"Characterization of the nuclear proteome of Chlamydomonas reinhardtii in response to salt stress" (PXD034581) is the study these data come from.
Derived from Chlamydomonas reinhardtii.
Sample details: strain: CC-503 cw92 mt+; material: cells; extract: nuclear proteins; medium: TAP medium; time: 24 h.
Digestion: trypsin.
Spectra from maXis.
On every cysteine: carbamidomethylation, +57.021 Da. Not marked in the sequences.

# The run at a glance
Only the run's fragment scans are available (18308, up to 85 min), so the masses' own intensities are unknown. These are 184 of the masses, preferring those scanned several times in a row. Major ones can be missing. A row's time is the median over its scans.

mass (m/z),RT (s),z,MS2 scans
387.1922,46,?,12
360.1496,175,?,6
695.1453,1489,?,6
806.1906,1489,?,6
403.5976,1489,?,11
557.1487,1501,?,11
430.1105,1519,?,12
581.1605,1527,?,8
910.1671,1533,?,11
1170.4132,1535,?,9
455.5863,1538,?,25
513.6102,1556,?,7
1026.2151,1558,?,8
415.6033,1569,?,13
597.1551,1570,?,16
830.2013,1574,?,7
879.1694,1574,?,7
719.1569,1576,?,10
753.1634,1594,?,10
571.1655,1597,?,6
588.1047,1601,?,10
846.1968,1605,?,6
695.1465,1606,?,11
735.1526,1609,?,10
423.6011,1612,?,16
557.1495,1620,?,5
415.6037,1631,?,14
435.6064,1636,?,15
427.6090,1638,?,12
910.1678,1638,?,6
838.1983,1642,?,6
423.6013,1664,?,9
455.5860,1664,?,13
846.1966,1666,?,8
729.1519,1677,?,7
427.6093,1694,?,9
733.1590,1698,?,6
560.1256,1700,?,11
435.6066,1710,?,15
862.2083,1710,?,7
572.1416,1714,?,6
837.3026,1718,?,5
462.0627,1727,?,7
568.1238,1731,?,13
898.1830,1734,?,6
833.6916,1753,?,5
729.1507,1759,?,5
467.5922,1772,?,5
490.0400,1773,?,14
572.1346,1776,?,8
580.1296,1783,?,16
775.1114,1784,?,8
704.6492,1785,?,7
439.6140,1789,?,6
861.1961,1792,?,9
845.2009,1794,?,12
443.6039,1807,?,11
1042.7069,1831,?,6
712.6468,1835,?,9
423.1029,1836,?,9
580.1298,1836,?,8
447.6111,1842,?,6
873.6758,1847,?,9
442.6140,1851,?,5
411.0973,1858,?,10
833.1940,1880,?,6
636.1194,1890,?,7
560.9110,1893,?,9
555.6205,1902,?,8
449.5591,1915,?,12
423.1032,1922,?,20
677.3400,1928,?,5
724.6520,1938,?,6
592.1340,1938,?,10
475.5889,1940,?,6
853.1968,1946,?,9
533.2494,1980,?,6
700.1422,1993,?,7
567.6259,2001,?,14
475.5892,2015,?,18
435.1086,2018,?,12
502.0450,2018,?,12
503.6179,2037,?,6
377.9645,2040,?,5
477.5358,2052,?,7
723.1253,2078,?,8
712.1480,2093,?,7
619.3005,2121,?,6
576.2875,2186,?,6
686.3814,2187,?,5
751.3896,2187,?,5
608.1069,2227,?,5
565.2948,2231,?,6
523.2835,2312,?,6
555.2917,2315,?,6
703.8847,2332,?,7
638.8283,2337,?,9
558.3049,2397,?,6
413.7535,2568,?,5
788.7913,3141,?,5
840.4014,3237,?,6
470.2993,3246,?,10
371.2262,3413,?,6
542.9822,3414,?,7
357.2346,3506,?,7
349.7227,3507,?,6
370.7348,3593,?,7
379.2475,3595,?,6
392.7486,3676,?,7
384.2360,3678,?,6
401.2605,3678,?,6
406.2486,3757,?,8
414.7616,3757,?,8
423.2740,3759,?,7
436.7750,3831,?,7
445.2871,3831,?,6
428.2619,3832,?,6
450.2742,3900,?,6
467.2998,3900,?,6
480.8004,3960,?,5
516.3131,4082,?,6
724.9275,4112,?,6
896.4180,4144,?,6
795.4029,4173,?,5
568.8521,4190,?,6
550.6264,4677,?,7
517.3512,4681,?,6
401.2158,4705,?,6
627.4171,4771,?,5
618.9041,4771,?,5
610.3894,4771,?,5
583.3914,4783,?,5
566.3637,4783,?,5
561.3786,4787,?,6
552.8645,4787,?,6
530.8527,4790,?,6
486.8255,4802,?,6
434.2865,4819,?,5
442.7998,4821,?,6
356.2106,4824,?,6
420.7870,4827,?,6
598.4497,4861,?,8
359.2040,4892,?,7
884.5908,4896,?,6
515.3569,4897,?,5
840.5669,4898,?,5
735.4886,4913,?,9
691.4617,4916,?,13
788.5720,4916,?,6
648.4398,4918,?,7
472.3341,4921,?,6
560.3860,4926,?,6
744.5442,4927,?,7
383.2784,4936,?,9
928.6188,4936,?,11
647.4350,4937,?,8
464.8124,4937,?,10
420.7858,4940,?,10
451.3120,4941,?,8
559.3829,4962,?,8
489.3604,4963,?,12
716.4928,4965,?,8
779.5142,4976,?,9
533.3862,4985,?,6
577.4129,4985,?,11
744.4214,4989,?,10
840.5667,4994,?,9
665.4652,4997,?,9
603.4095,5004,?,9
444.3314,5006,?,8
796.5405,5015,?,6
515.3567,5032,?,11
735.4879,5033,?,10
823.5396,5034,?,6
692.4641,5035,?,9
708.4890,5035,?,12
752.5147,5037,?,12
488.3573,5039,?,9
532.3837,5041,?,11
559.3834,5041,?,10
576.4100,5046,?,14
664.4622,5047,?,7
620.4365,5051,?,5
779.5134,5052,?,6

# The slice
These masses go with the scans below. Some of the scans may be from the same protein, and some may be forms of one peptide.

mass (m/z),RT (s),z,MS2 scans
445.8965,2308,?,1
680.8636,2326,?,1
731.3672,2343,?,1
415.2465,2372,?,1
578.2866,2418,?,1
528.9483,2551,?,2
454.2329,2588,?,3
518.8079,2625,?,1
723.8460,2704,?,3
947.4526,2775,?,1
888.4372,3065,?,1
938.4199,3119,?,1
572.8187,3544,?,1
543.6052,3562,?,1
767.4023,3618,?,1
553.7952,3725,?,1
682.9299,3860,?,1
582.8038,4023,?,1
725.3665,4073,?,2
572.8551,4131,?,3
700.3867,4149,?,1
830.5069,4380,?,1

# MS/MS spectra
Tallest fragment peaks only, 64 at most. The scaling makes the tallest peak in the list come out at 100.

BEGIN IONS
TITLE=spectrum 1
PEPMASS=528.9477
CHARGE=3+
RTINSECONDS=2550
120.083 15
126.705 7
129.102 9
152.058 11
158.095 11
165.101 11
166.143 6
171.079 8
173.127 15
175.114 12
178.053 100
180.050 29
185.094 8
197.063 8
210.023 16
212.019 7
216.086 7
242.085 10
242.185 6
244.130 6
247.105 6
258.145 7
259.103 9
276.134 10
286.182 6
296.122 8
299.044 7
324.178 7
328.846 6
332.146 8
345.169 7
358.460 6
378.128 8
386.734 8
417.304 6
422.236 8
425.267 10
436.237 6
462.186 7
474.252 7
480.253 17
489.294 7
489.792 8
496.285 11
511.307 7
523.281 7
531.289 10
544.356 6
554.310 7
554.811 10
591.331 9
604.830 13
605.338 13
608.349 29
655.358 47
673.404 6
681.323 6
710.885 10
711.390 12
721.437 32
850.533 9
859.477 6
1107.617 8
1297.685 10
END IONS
Peaks accounted for:
y(4)	480.253
y(5) +K	608.349
y(6) +L	721.437
y(7)^2+ +K	425.267
y(8)^2+ +E	489.792
y(9) +E	1107.617
y(9)^2+	554.310
y(10)^2+ +T	604.830
y(11)^2+ +T	655.358
b(2) +FQ	276.134
y(1)-NH3	158.095
y(5)-NH3	591.331
y(12)-NH3^2+	710.885
b(2)-NH3	259.103
prec-NH3^3+	523.281
int(TTE)	332.146
imm. F	120.083
y(12)-NH3^2+ 13C	711.390
Ranking: {"FQTTEEKLKTFGR": "confident, 99%"}
Source protein: Uncharacterized protein (CHLRE_10g417700v5, A8ID84)

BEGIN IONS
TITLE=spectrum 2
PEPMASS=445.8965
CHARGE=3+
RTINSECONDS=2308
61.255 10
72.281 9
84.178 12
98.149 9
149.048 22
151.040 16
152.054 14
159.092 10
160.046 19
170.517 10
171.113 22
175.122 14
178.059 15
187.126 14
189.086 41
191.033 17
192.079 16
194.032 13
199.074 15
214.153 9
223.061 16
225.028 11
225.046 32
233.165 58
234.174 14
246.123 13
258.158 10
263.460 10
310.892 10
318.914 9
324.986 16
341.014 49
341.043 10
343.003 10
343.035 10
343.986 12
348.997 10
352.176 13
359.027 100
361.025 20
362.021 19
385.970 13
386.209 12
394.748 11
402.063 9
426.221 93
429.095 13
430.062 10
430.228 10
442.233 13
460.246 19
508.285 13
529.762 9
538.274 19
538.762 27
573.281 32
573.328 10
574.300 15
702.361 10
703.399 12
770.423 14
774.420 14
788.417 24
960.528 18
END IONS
Peaks accounted for:
y(1) +R	175.122
y(4) +GHG	426.221
y(5) +F	573.281
y(7) +SK	788.417
y(8)^2+ +A	430.228
y(10)^2+ +DT	538.274
y(3)-NH3	352.176
y(10)-NH3^2+	529.762
a(2)	233.165
Ranking: {"FIDTASKFGHGR": "confident, 99%"}
Source protein: Uncharacterized protein (CHLRE_10g417700v5, A8ID84)

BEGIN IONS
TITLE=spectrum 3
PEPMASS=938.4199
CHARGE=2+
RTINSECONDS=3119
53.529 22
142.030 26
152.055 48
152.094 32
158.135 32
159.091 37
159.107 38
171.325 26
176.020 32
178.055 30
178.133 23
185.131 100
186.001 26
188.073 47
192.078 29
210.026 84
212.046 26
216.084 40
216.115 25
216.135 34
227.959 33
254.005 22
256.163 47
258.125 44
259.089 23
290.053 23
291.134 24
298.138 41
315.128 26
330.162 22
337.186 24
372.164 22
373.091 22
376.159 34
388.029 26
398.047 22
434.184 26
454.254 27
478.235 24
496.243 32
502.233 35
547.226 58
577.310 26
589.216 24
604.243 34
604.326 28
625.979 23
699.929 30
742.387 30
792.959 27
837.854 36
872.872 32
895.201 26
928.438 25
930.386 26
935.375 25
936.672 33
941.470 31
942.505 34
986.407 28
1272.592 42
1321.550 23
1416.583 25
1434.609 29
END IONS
Peaks accounted for:
y(4)	376.159
y(7) +GGG	547.226
y(8) +G	604.243
y(16)	1434.609
b(2) +IA	185.131
b(3) +A	256.163
b(12)	1272.592
y(16)-H2O	1416.583
y(18)-NH3^2+	837.854
y(19)-H2O^2+	872.872
int(AWN)	372.164
imm. W	159.091
Ranking: {"IAAWNTERDGSAGGGGGGGW": "leaning, 75%", "other": "doubtful, 25%"}
Source protein: Uncharacterized protein (CHLRE_06g250950v5, A8HYQ9), if the peptide is right

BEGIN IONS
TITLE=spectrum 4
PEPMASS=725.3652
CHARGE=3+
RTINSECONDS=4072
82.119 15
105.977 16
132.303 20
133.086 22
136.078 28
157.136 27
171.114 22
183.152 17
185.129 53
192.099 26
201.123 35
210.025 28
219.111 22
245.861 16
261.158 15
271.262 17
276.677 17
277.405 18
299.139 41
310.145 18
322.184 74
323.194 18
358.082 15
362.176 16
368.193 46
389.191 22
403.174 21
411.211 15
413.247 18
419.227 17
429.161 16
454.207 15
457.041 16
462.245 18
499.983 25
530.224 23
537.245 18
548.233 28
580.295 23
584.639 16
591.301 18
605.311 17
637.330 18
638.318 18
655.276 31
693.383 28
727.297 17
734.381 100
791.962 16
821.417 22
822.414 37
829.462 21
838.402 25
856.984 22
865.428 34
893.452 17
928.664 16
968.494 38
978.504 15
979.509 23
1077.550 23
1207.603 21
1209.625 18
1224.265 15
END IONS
Peaks accounted for:
y(2) +FR	322.184
y(3)^2+ +D	219.111
y(5) +VT	637.330
y(6) +P	734.381
y(7) +S	821.417
y(7)^2+	411.211
y(8) +F	968.494
b(5)	655.276
b(7) +PI	865.428
b(8) +I	978.504
y(14)-H2O^2+	829.462
a(2)	299.139
imm. Y	136.078
Ranking: {"YYDGRPIIVEFSPVTDFR": "confident, 99%"}
Source protein: Uncharacterized protein (CHLRE_06g250950v5, A8HYQ9)

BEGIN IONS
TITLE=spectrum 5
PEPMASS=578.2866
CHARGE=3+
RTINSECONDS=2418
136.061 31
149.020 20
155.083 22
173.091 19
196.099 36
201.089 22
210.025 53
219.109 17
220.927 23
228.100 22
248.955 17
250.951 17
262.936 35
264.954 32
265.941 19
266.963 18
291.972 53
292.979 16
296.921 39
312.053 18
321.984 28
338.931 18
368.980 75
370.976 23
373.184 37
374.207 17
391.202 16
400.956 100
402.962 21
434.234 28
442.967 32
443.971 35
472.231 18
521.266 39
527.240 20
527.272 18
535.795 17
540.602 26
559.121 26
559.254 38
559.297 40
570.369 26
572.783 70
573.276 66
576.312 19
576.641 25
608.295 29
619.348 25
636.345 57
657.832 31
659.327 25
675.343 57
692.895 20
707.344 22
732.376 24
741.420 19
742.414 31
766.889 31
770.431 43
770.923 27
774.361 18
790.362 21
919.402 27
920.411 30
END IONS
Peaks accounted for:
y(4)	434.234
y(5) +S	521.266
y(7) +GP	675.343
y(8) +D	790.362
y(9) +E	919.402
y(11)^2+ +PK	572.783
y(12)^2+ +A	608.295
y(13)^2+ +V	657.832
y(15)^2+ +AF	766.889
b(2) +EA	201.089
a(2)	173.091
y(9) 13C	920.411
Ranking: {"EAAFVAPKEDGPSTTGR": "confident, 99%"}
Source protein: KRR-R motif-containing protein 1 (CHLRE_12g508200v5, A0A2K3D2R4)

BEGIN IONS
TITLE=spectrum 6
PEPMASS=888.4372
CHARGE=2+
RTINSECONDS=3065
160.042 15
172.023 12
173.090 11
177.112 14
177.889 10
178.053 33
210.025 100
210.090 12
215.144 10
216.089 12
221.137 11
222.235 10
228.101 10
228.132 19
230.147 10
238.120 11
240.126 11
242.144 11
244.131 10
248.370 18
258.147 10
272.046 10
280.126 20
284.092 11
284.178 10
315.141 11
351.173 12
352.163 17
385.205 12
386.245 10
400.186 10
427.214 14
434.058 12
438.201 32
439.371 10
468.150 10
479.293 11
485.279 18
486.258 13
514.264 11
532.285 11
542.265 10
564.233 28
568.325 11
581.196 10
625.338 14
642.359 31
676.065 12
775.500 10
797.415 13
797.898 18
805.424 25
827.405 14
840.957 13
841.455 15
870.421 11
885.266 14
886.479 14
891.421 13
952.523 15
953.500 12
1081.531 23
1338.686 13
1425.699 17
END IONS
Peaks accounted for:
y(6)	642.359
y(7) +Y	805.424
y(9) +EF	1081.531
y(12) +SGI	1338.686
y(13) +S	1425.699
y(15)^2+ +PA	797.415
b(3) +(pyro)-QAP	280.126
b(4) +A	351.173
b(5) +S	438.201
y(5)-NH3	568.325
y(6)-NH3	625.338
b(7)-H2O	564.233
Ranking: {"(pyro)-QAPASSGIEFYGPNRAK": "fairly confident, 90%"}
Source protein: Chlorophyll a-b binding protein, chloroplastic (LhcII-1.3, Q93WL4)

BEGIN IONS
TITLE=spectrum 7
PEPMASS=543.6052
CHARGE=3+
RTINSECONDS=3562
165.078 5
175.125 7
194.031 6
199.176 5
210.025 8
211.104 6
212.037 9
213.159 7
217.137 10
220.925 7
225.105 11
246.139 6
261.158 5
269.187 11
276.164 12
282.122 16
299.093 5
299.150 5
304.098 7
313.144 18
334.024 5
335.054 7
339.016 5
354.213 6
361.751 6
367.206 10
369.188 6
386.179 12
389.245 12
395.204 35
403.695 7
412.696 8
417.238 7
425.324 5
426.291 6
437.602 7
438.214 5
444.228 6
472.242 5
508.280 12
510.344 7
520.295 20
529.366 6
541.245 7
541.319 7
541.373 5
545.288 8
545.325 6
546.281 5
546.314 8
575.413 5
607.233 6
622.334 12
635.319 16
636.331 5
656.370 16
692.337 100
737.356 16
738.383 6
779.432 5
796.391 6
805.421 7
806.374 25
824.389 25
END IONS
Peaks accounted for:
y(2) +TR	276.164
y(3) +L	389.245
y(4) +M	520.295
y(5) +D	635.319
y(6) +G	692.337
y(7) +I	805.421
b(3) +SHG	282.122
b(4) +L	395.204
b(5) +I	508.280
b(6) +N	622.334
b(7) +D	737.356
b(7)^2+	369.188
b(8) +S	824.389
b(8)^2+	412.696
y(8)-NH3^2+	438.214
b(8)-H2O	806.374
b(8)-H2O^2+	403.695
a(4)	367.206
a(8)	796.391
int(GDM)	304.098
Ranking: {"SHGLINDSIGDMLTR": "confident, 99%"}
Source protein: Small ribosomal subunit protein uS8c (rps8, P59775)

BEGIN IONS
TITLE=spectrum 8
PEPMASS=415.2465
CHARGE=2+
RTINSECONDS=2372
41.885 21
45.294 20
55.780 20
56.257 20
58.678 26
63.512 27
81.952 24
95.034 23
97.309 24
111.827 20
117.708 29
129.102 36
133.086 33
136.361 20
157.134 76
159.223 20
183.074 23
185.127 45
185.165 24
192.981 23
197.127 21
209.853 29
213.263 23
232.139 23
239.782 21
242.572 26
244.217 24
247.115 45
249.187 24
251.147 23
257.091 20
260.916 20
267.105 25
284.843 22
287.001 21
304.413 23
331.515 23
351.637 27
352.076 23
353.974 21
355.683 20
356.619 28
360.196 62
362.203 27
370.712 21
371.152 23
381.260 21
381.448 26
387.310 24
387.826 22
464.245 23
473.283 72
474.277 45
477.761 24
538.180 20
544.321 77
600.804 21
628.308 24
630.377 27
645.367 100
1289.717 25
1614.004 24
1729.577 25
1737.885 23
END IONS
Peaks accounted for:
y(2) +GR	232.139
y(3) +Q	360.196
y(4) +L	473.283
y(5) +A	544.321
y(6) +T	645.367
b(2) +AL	185.127
a(2)	157.134
Ranking: {"ALTALQGR": "confident, 99%"}
Source protein: Uncharacterized protein (CHLRE_06g250950v5, A8HYQ9)

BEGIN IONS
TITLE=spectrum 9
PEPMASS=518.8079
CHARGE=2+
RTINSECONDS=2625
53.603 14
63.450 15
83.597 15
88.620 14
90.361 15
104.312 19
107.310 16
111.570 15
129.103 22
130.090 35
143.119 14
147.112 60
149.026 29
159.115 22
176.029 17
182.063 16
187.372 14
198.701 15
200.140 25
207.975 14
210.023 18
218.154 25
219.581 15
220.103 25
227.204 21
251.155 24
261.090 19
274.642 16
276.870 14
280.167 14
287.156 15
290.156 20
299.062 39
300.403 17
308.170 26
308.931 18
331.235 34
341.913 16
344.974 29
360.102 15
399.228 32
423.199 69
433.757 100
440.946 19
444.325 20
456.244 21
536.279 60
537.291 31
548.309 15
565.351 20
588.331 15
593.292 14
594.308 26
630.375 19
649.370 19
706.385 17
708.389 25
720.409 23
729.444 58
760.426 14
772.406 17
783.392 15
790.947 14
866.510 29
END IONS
Peaks accounted for:
y(1) +K	147.112
y(3) +LA	331.235
y(4) +L	444.325
y(7) +GDI	729.444
y(8) +H	866.510
y(8)^2+	433.757
b(3) +AVH	308.170
b(7)	706.385
y(1)-H2O	129.103
y(2)-H2O	200.140
b(3)-H2O	290.156
a(2)	143.119
int(HGDI)	423.199
Ranking: {"AVHGDILLAK": "leaning, 70%", "other": "doubtful, 30%"}
Source protein: DNA-directed RNA polymerases I and III subunit RPAC1 (CHLRE_07g313302v5, A0A2K3DII1), if the peptide is right

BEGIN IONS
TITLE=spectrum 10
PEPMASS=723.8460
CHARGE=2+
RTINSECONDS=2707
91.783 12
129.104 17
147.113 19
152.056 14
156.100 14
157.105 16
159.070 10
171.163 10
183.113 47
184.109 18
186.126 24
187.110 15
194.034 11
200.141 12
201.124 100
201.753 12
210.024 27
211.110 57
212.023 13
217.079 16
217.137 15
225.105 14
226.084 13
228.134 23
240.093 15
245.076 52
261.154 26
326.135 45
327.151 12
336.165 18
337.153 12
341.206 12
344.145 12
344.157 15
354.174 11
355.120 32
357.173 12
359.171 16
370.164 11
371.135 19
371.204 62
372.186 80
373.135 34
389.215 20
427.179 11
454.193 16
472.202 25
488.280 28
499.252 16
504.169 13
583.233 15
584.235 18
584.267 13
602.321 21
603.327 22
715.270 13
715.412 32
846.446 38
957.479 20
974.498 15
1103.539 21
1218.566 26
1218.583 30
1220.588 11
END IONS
Peaks accounted for:
y(1) +K	147.113
y(2) +N	261.154
y(3) +Q	389.215
y(4) +V	488.280
y(5) +N	602.321
y(6) +L	715.412
y(7) +M	846.446
y(8) +Q	974.498
y(9) +E	1103.539
y(10) +D	1218.583
b(3) +EVD	344.145
y(3)-H2O	371.204
y(3)-NH3	372.186
y(8)-NH3	957.479
b(2)-H2O	211.110
b(3)-H2O	326.135
b(5)-H2O	583.233
b(6)-NH3	715.270
a(2)	201.124
int(LN-CO)	200.141
int(DE-CO)	217.079
int(LN)	228.134
int(DE)	245.076
int(MLN)	359.171
int(DEQ)	373.135
int(VDEQ)	472.202
Ranking: {"EVDEQMLNVQNK": "confident, 99%"}
Source protein: Tubulin beta-1/beta-2 chain (TUBB1, P04690)

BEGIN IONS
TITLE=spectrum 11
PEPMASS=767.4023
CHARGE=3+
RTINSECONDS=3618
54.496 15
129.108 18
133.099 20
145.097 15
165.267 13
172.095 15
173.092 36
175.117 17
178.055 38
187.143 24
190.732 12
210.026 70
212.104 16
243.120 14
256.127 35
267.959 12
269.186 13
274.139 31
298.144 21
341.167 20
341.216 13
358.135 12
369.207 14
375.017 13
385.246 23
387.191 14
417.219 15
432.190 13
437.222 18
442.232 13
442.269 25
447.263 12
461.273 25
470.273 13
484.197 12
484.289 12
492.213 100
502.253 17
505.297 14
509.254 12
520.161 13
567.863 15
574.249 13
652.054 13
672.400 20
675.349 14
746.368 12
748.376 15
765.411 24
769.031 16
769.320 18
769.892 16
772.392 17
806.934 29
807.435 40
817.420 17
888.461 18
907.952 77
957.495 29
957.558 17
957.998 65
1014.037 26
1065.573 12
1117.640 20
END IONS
Peaks accounted for:
y(1) +R	175.117
y(13)^2+	806.934
y(15)^2+ +SD	907.952
y(16)^2+ +V	957.495
y(17)^2+ +L	1014.037
b(2) +TA	173.092
b(3) +T	274.139
y(7)-NH3^2+	461.273
b(3)-H2O	256.127
a(2)	145.097
int(ATLV)	385.246
y(13)^2+ 13C	807.435
y(16)^2+ 13C	957.998
Ranking: {"TATLVSDAYDEPVHIFRPLR": "fairly confident, 90%"}
Source protein: Elongation factor Tu, chloroplastic (CHLRE_17g737250v5, A8JCA8)

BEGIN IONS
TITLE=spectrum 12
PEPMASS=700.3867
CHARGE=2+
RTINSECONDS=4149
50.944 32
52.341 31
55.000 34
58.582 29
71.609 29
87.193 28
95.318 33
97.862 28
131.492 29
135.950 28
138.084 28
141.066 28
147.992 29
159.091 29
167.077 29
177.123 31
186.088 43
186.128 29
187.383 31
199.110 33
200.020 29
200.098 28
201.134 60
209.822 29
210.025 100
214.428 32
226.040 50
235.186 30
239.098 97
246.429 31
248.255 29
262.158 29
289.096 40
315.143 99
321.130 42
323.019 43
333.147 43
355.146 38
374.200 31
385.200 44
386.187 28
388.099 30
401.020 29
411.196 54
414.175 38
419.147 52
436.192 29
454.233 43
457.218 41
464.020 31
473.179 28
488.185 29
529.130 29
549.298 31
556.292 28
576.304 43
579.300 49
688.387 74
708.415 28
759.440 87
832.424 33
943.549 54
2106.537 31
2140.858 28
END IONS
Peaks accounted for:
y(6)	688.387
y(7) +A	759.440
y(9) +LA	943.549
b(4)	457.218
imm. W	159.091
Ranking: {"AAWQLAAISELAR": "tentative, 45%", "other": "tentative, 55%"}
Source protein: SAP domain-containing protein (CHLRE_15g635650v5, A0A0M5MUP5), if the peptide is right

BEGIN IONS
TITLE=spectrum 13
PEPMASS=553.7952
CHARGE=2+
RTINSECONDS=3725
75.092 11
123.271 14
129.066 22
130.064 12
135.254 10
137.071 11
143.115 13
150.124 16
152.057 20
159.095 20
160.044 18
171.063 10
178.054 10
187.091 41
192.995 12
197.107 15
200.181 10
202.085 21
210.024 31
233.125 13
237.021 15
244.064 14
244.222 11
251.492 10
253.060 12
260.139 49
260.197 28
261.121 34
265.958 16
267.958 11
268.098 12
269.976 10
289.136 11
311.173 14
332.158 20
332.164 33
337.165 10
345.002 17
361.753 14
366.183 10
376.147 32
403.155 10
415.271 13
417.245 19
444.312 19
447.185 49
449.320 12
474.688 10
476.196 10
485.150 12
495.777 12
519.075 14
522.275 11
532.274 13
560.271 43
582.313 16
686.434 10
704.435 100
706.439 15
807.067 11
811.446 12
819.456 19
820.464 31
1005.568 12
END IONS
Peaks accounted for:
y(2) +IK	260.197
y(4) +AI	444.312
y(6) +PY	704.435
y(7) +D	819.456
b(3) +TWD	403.155
a(2)	260.139
Ranking: {"TWDPYAIIK": "fairly confident, 95%"}
Source protein: KRR-R motif-containing protein 1 (CHLRE_12g508200v5, A0A2K3D2R4)

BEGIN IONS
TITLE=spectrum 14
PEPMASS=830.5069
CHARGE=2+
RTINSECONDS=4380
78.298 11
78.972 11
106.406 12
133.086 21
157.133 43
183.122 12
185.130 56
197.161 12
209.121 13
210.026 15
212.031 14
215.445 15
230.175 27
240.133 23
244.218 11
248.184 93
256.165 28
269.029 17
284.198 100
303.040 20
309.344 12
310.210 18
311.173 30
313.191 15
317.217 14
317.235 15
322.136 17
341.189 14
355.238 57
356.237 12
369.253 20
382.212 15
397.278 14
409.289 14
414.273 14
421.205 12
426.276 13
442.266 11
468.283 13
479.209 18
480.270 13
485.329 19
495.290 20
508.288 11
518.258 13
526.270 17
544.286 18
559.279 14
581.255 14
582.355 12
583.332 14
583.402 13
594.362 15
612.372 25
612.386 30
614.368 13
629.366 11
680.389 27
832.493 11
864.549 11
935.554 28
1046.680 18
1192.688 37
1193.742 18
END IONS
Peaks accounted for:
y(3) +GLK	317.217
y(6) +VTY	680.389
y(9) +AAI	935.554
y(9)^2+	468.283
y(12) +SGI	1192.688
b(2) +AL	185.130
b(3) +V	284.198
b(4) +A	355.238
b(7) +LSG	612.372
b(7)-H2O	594.362
a(2)	157.133
int(IAA)	256.165
int(IAAI)	369.253
int(LVAL)	397.278
int(VTYG)	421.205
Ranking: {"ALVALSGIAAIVTYGLK": "confident, 99%"}
Source protein: Photosystem I reaction center subunit VI, chloroplastic (PSAH, P13352)

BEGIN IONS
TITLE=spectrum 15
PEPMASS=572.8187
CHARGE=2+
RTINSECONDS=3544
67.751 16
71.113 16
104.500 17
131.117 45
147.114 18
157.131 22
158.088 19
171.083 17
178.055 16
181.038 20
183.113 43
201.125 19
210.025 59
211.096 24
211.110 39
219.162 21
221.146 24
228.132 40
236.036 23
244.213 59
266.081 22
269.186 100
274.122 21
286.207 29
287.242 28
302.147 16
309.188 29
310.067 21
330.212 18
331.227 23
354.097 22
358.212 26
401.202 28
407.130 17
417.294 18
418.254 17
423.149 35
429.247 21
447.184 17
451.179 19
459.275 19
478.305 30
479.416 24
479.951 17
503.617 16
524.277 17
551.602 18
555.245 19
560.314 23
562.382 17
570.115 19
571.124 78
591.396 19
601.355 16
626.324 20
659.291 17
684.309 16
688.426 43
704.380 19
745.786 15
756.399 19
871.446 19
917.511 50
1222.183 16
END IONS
Peaks accounted for:
y(1) +K	147.114
y(4) +FAI	478.305
y(5) +L	591.396
y(6) +P	688.426
y(8) +ND	917.511
b(2) +LN	228.132
b(2)-NH3	211.110
Ranking: {"LNNDPLFAIK": "fairly confident, 90%"}
Source protein: CBF1-interacting co-repressor CIR N-terminal domain-containing protein (CHLRE_01g021400v5, A0A2K3E660)

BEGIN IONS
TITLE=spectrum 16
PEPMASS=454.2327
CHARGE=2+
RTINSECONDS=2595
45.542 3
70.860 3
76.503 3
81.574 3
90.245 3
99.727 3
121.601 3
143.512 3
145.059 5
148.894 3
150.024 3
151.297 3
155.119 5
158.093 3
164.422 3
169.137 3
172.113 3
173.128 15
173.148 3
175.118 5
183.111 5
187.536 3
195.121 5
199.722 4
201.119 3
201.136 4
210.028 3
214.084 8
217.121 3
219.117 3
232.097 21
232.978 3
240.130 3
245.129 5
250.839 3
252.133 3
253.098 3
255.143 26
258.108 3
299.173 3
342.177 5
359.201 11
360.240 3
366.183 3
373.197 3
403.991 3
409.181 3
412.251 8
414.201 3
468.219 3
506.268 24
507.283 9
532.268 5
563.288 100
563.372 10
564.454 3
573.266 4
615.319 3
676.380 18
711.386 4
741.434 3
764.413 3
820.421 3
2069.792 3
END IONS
Peaks accounted for:
y(1) +R	175.118
y(3) +SP	359.201
y(4) +F	506.268
y(5) +G	563.288
y(6) +L	676.380
y(8) +GS	820.421
b(2) +SG	145.059
y(1)-NH3	158.093
y(2)-NH3	255.143
y(3)-NH3	342.177
y(4)-NH3^2+	245.129
y(7)-H2O^2+	373.197
b(3)-H2O	214.084
Ranking: {"SGSLGFSPR": "confident, 99%"}
Source protein: Uncharacterized protein (CHLRE_10g417700v5, A8ID84)

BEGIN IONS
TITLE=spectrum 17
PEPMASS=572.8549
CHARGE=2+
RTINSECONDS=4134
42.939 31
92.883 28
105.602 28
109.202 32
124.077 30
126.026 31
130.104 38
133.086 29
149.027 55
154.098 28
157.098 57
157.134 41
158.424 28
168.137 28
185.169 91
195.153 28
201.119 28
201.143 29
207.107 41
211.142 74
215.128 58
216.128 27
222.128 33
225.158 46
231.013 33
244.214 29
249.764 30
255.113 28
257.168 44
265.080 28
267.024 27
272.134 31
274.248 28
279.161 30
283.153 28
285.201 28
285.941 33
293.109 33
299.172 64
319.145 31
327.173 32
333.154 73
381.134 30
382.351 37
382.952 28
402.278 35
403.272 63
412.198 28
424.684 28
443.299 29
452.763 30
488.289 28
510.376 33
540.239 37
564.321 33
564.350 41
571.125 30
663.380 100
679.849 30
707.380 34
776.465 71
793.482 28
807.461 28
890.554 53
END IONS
Peaks accounted for:
y(4)	402.278
y(6) +FN	663.380
y(7) +L	776.465
b(2) +GV	157.098
prec-NH3^2+	564.350
Ranking: {"GVVLLFNAIAK": "fairly confident, 90%"}
Source protein: RRP15-like protein (CHLRE_02g095850v5, A0A2K3E1Z6)

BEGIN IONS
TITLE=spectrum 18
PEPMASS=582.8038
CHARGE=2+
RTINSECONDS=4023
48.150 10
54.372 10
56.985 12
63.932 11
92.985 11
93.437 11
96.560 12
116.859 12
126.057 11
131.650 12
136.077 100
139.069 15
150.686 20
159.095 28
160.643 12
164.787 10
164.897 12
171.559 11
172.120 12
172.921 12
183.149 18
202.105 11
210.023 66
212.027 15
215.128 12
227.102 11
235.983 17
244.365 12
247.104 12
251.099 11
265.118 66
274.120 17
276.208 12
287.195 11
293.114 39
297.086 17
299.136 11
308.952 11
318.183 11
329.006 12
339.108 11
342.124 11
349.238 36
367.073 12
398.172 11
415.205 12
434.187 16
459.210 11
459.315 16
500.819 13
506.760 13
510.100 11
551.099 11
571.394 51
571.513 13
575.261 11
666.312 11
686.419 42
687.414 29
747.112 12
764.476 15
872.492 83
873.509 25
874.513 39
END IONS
Peaks accounted for:
y(5)	571.394
y(6) +D	686.419
y(7) +W	872.492
b(2) +YE	293.114
a(2)	265.118
imm. Y	136.077
imm. W	159.095
Ranking: {"YEWDLLAVR": "tentative, 45%", "other": "tentative, 55%"}
Source protein: Elongation factor Tu, chloroplastic (CHLRE_17g737250v5, A8JCA8), if the peptide is right

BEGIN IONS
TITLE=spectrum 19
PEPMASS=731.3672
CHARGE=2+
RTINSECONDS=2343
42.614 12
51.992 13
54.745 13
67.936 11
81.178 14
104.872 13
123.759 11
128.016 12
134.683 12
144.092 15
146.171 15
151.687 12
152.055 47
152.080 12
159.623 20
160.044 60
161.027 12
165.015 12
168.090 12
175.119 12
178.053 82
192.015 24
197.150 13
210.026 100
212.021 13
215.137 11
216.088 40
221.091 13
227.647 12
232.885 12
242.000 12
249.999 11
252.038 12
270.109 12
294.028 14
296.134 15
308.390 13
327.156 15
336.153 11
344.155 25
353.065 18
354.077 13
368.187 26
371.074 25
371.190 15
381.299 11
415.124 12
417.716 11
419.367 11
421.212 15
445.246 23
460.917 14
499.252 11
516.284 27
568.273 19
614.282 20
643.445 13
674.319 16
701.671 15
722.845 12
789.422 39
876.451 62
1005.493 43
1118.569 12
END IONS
Peaks accounted for:
y(1) +R	175.119
y(5)	445.246
y(6) +A	516.284
y(9) +SSV	789.422
y(10) +S	876.451
y(11) +E	1005.493
y(12) +L	1118.569
b(5)	344.155
b(7)-H2O	568.273
prec-NH3^2+	722.845
int(AGLE)	371.190
Ranking: {"ASGAGLESSSVAAGAAR": "fairly confident, 90%"}
Source protein: DNA topoisomerase (CHLRE_10g442850v5, A0A2K3DAM3)

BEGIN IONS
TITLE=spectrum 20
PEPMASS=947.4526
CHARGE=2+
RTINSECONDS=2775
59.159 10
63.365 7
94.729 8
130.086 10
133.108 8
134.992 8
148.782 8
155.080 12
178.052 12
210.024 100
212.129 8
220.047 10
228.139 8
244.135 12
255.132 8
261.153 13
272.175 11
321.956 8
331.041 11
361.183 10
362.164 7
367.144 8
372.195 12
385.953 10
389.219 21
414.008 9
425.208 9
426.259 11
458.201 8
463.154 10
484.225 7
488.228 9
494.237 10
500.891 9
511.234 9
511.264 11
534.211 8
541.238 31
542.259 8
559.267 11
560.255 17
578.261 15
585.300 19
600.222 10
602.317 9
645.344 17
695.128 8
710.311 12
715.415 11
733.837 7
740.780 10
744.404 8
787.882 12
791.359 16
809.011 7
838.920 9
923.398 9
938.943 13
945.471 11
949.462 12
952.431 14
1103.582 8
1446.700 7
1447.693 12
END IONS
Against scan 10, this peptide measures about 447.21 Da heavier. Recurring here: scan 10's y(2), y(3), y(5) and y(6). Shifted by that mass: scan 10's b(3) to 791.359 (b(7) here).
Peaks accounted for:
y(2) +NK	261.153
y(3) +Q	389.219
y(5) +NV	602.317
y(6) +L	715.415
y(12)	1446.700
y(13)^2+ +K	787.882
b(7)	791.359
y(1)-NH3	130.086
y(5)-NH3	585.300
prec-NH3^2+	938.943
y(12) 13C	1447.693
Ranking: {"MSTKEVDEQMLNVQNK": "fairly confident, 90%"}
Source protein: Tubulin beta-1/beta-2 chain (TUBB1, P04690)

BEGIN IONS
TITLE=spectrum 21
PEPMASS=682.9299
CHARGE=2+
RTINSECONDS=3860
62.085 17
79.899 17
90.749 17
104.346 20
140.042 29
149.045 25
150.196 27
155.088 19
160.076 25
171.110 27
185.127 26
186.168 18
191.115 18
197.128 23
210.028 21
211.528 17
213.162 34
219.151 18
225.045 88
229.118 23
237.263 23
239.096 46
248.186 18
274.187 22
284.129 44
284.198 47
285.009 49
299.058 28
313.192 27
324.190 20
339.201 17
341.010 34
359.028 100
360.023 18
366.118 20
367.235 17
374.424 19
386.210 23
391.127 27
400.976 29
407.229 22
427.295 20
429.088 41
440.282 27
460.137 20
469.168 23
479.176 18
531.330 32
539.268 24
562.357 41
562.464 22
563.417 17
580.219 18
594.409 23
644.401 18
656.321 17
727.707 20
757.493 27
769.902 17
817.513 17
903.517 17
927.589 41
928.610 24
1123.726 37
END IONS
Peaks accounted for:
y(2) +VR	274.187
y(4) +KE	531.330
y(5) +L	644.401
y(6) +L	757.493
y(8) +VA	927.589
y(10) +PV	1123.726
y(10)^2+	562.357
b(3) +LQP	339.201
y(3)-NH3	386.210
b(8)-NH3	817.513
Ranking: {"LQPVVALLKEVR": "fairly confident, 85%", "other": "doubtful, 15%"}
Source protein: DNA-directed RNA polymerases I and III subunit RPAC1 (CHLRE_07g313302v5, A0A2K3DII1)

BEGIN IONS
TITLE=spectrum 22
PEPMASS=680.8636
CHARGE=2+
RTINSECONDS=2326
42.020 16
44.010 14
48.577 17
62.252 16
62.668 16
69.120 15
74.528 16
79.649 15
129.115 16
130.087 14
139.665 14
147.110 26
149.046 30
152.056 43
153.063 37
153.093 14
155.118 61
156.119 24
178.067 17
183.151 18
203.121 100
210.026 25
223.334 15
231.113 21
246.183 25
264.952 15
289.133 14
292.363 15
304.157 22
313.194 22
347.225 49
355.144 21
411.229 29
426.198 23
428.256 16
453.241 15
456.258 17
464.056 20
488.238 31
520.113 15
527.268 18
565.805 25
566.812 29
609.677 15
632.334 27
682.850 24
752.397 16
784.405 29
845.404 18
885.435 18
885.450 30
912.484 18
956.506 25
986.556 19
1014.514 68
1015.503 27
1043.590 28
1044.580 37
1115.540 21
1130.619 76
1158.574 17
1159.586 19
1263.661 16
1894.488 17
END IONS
Peaks accounted for:
y(1) +K	147.110
y(2) +V	246.183
y(3) +T	347.225
y(9)	986.556
y(10) +G	1043.590
y(11) +S	1130.619
y(11)^2+	565.805
b(2) +VM	231.113
b(10)	1014.514
b(11) +T	1115.540
y(1)-NH3	130.087
a(2)	203.121
int(GTLR)	428.256
Ranking: {"VMSGTLRPGDTVK": "confident, 99%"}
Source protein: Elongation factor Tu, chloroplastic (CHLRE_17g737250v5, A8JCA8)

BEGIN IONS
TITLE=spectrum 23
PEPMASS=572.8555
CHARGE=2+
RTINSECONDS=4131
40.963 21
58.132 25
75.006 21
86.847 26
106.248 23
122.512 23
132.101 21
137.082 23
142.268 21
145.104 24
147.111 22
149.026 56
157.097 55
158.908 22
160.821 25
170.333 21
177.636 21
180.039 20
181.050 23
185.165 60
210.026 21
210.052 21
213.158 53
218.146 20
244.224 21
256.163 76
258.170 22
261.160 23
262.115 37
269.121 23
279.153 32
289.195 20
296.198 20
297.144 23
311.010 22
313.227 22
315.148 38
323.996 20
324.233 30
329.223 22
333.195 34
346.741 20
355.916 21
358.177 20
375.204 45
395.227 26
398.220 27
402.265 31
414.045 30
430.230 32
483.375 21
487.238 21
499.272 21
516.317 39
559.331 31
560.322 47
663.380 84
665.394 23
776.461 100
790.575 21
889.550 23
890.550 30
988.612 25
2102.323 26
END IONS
The same precursor as scan 17 and at about the same time. Recurring here: scan 17's b(2), y(6) and y(7).
Peaks accounted for:
y(1) +K	147.111
y(2) +A	218.146
y(4) +AI	402.265
y(5) +N	516.317
y(6) +F	663.380
y(7) +L	776.461
y(8) +L	889.550
y(9) +V	988.612
b(2) +GV	157.097
b(3) +V	256.163
Ranking: {"GVVLLFNAIAK": "confident, 99%"}
Source protein: RRP15-like protein (CHLRE_02g095850v5, A0A2K3E1Z6)

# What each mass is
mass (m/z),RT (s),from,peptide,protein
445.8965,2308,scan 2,FIDTASKFGHGR,Uncharacterized protein (A8ID84)
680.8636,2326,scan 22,VMSGTLRPGDTVK,"Elongation factor Tu, chloroplastic (A8JCA8)"
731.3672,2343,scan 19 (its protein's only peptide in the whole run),ASGAGLESSSVAAGAAR,DNA topoisomerase (A0A2K3DAM3) (rests on one peptide)
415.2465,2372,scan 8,ALTALQGR,Uncharacterized protein (A8HYQ9)
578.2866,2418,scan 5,EAAFVAPKEDGPSTTGR,KRR-R motif-containing protein 1 (A0A2K3D2R4)
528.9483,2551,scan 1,FQTTEEKLKTFGR,Uncharacterized protein (A8ID84)
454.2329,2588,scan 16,SGSLGFSPR,Uncharacterized protein (A8ID84)
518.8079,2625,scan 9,AVHGDILLAK (uncertain),"DNA-directed RNA polymerases I and III subunit RPAC1 (A0A2K3DII1), if the peptide is right"
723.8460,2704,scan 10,EVDEQMLNVQNK,TUBB1
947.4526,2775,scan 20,MSTKEVDEQMLNVQNK,TUBB1
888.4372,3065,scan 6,(pyro)-QAPASSGIEFYGPNRAK,LhcII-1.3
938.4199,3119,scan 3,IAAWNTERDGSAGGGGGGGW (uncertain),"Uncharacterized protein (A8HYQ9), if the peptide is right"
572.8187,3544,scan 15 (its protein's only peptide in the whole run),LNNDPLFAIK,CBF1-interacting co-repressor CIR N-terminal domain-containing protein (A0A2K3E660) (rests on one peptide)
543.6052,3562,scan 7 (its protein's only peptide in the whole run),SHGLINDSIGDMLTR,rps8 (rests on one peptide)
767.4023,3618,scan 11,TATLVSDAYDEPVHIFRPLR,"Elongation factor Tu, chloroplastic (A8JCA8)"
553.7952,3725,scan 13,TWDPYAIIK,KRR-R motif-containing protein 1 (A0A2K3D2R4)
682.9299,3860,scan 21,LQPVVALLKEVR,DNA-directed RNA polymerases I and III subunit RPAC1 (A0A2K3DII1)
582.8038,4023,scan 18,YEWDLLAVR (only a guess),"Elongation factor Tu, chloroplastic (A8JCA8), if the peptide is right"
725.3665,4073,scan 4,YYDGRPIIVEFSPVTDFR,Uncharacterized protein (A8HYQ9)
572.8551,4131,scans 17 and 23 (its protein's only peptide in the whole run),GVVLLFNAIAK,RRP15-like protein (A0A2K3E1Z6) (rests on one peptide)
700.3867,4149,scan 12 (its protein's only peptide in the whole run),AAWQLAAISELAR (only a guess),"SAP domain-containing protein (A0A0M5MUP5), if the peptide is right (rests on one peptide)"
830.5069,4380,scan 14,ALVALSGIAAIVTYGLK,PSAH

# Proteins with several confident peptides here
- Scans 1, 2 and 16: 3 peptides of Uncharacterized protein (CHLRE_10g417700v5, A8ID84). These scans cover residues 11-19 and 359-383 of its 386 residues.
- Scans 4 and 8: 2 peptides of Uncharacterized protein (CHLRE_06g250950v5, A8HYQ9). These scans cover residues 126-151 of its 273 residues. Scan 3 may belong here too.
- Scans 5 and 13: 2 peptides of KRR-R motif-containing protein 1 (CHLRE_12g508200v5, A0A2K3D2R4). These scans cover residues 108-116 and 327-343 of its 427 residues.
- Scans 10 and 20: 2 peptides of Tubulin beta-1/beta-2 chain (TUBB1, P04690). These scans cover residues 321-336 of its 443 residues.
- Scans 11 and 22: 2 peptides of Elongation factor Tu, chloroplastic (CHLRE_17g737250v5, A8JCA8). These scans cover residues 513-525 and 579-598 of its 989 residues. Scan 18 may belong here too.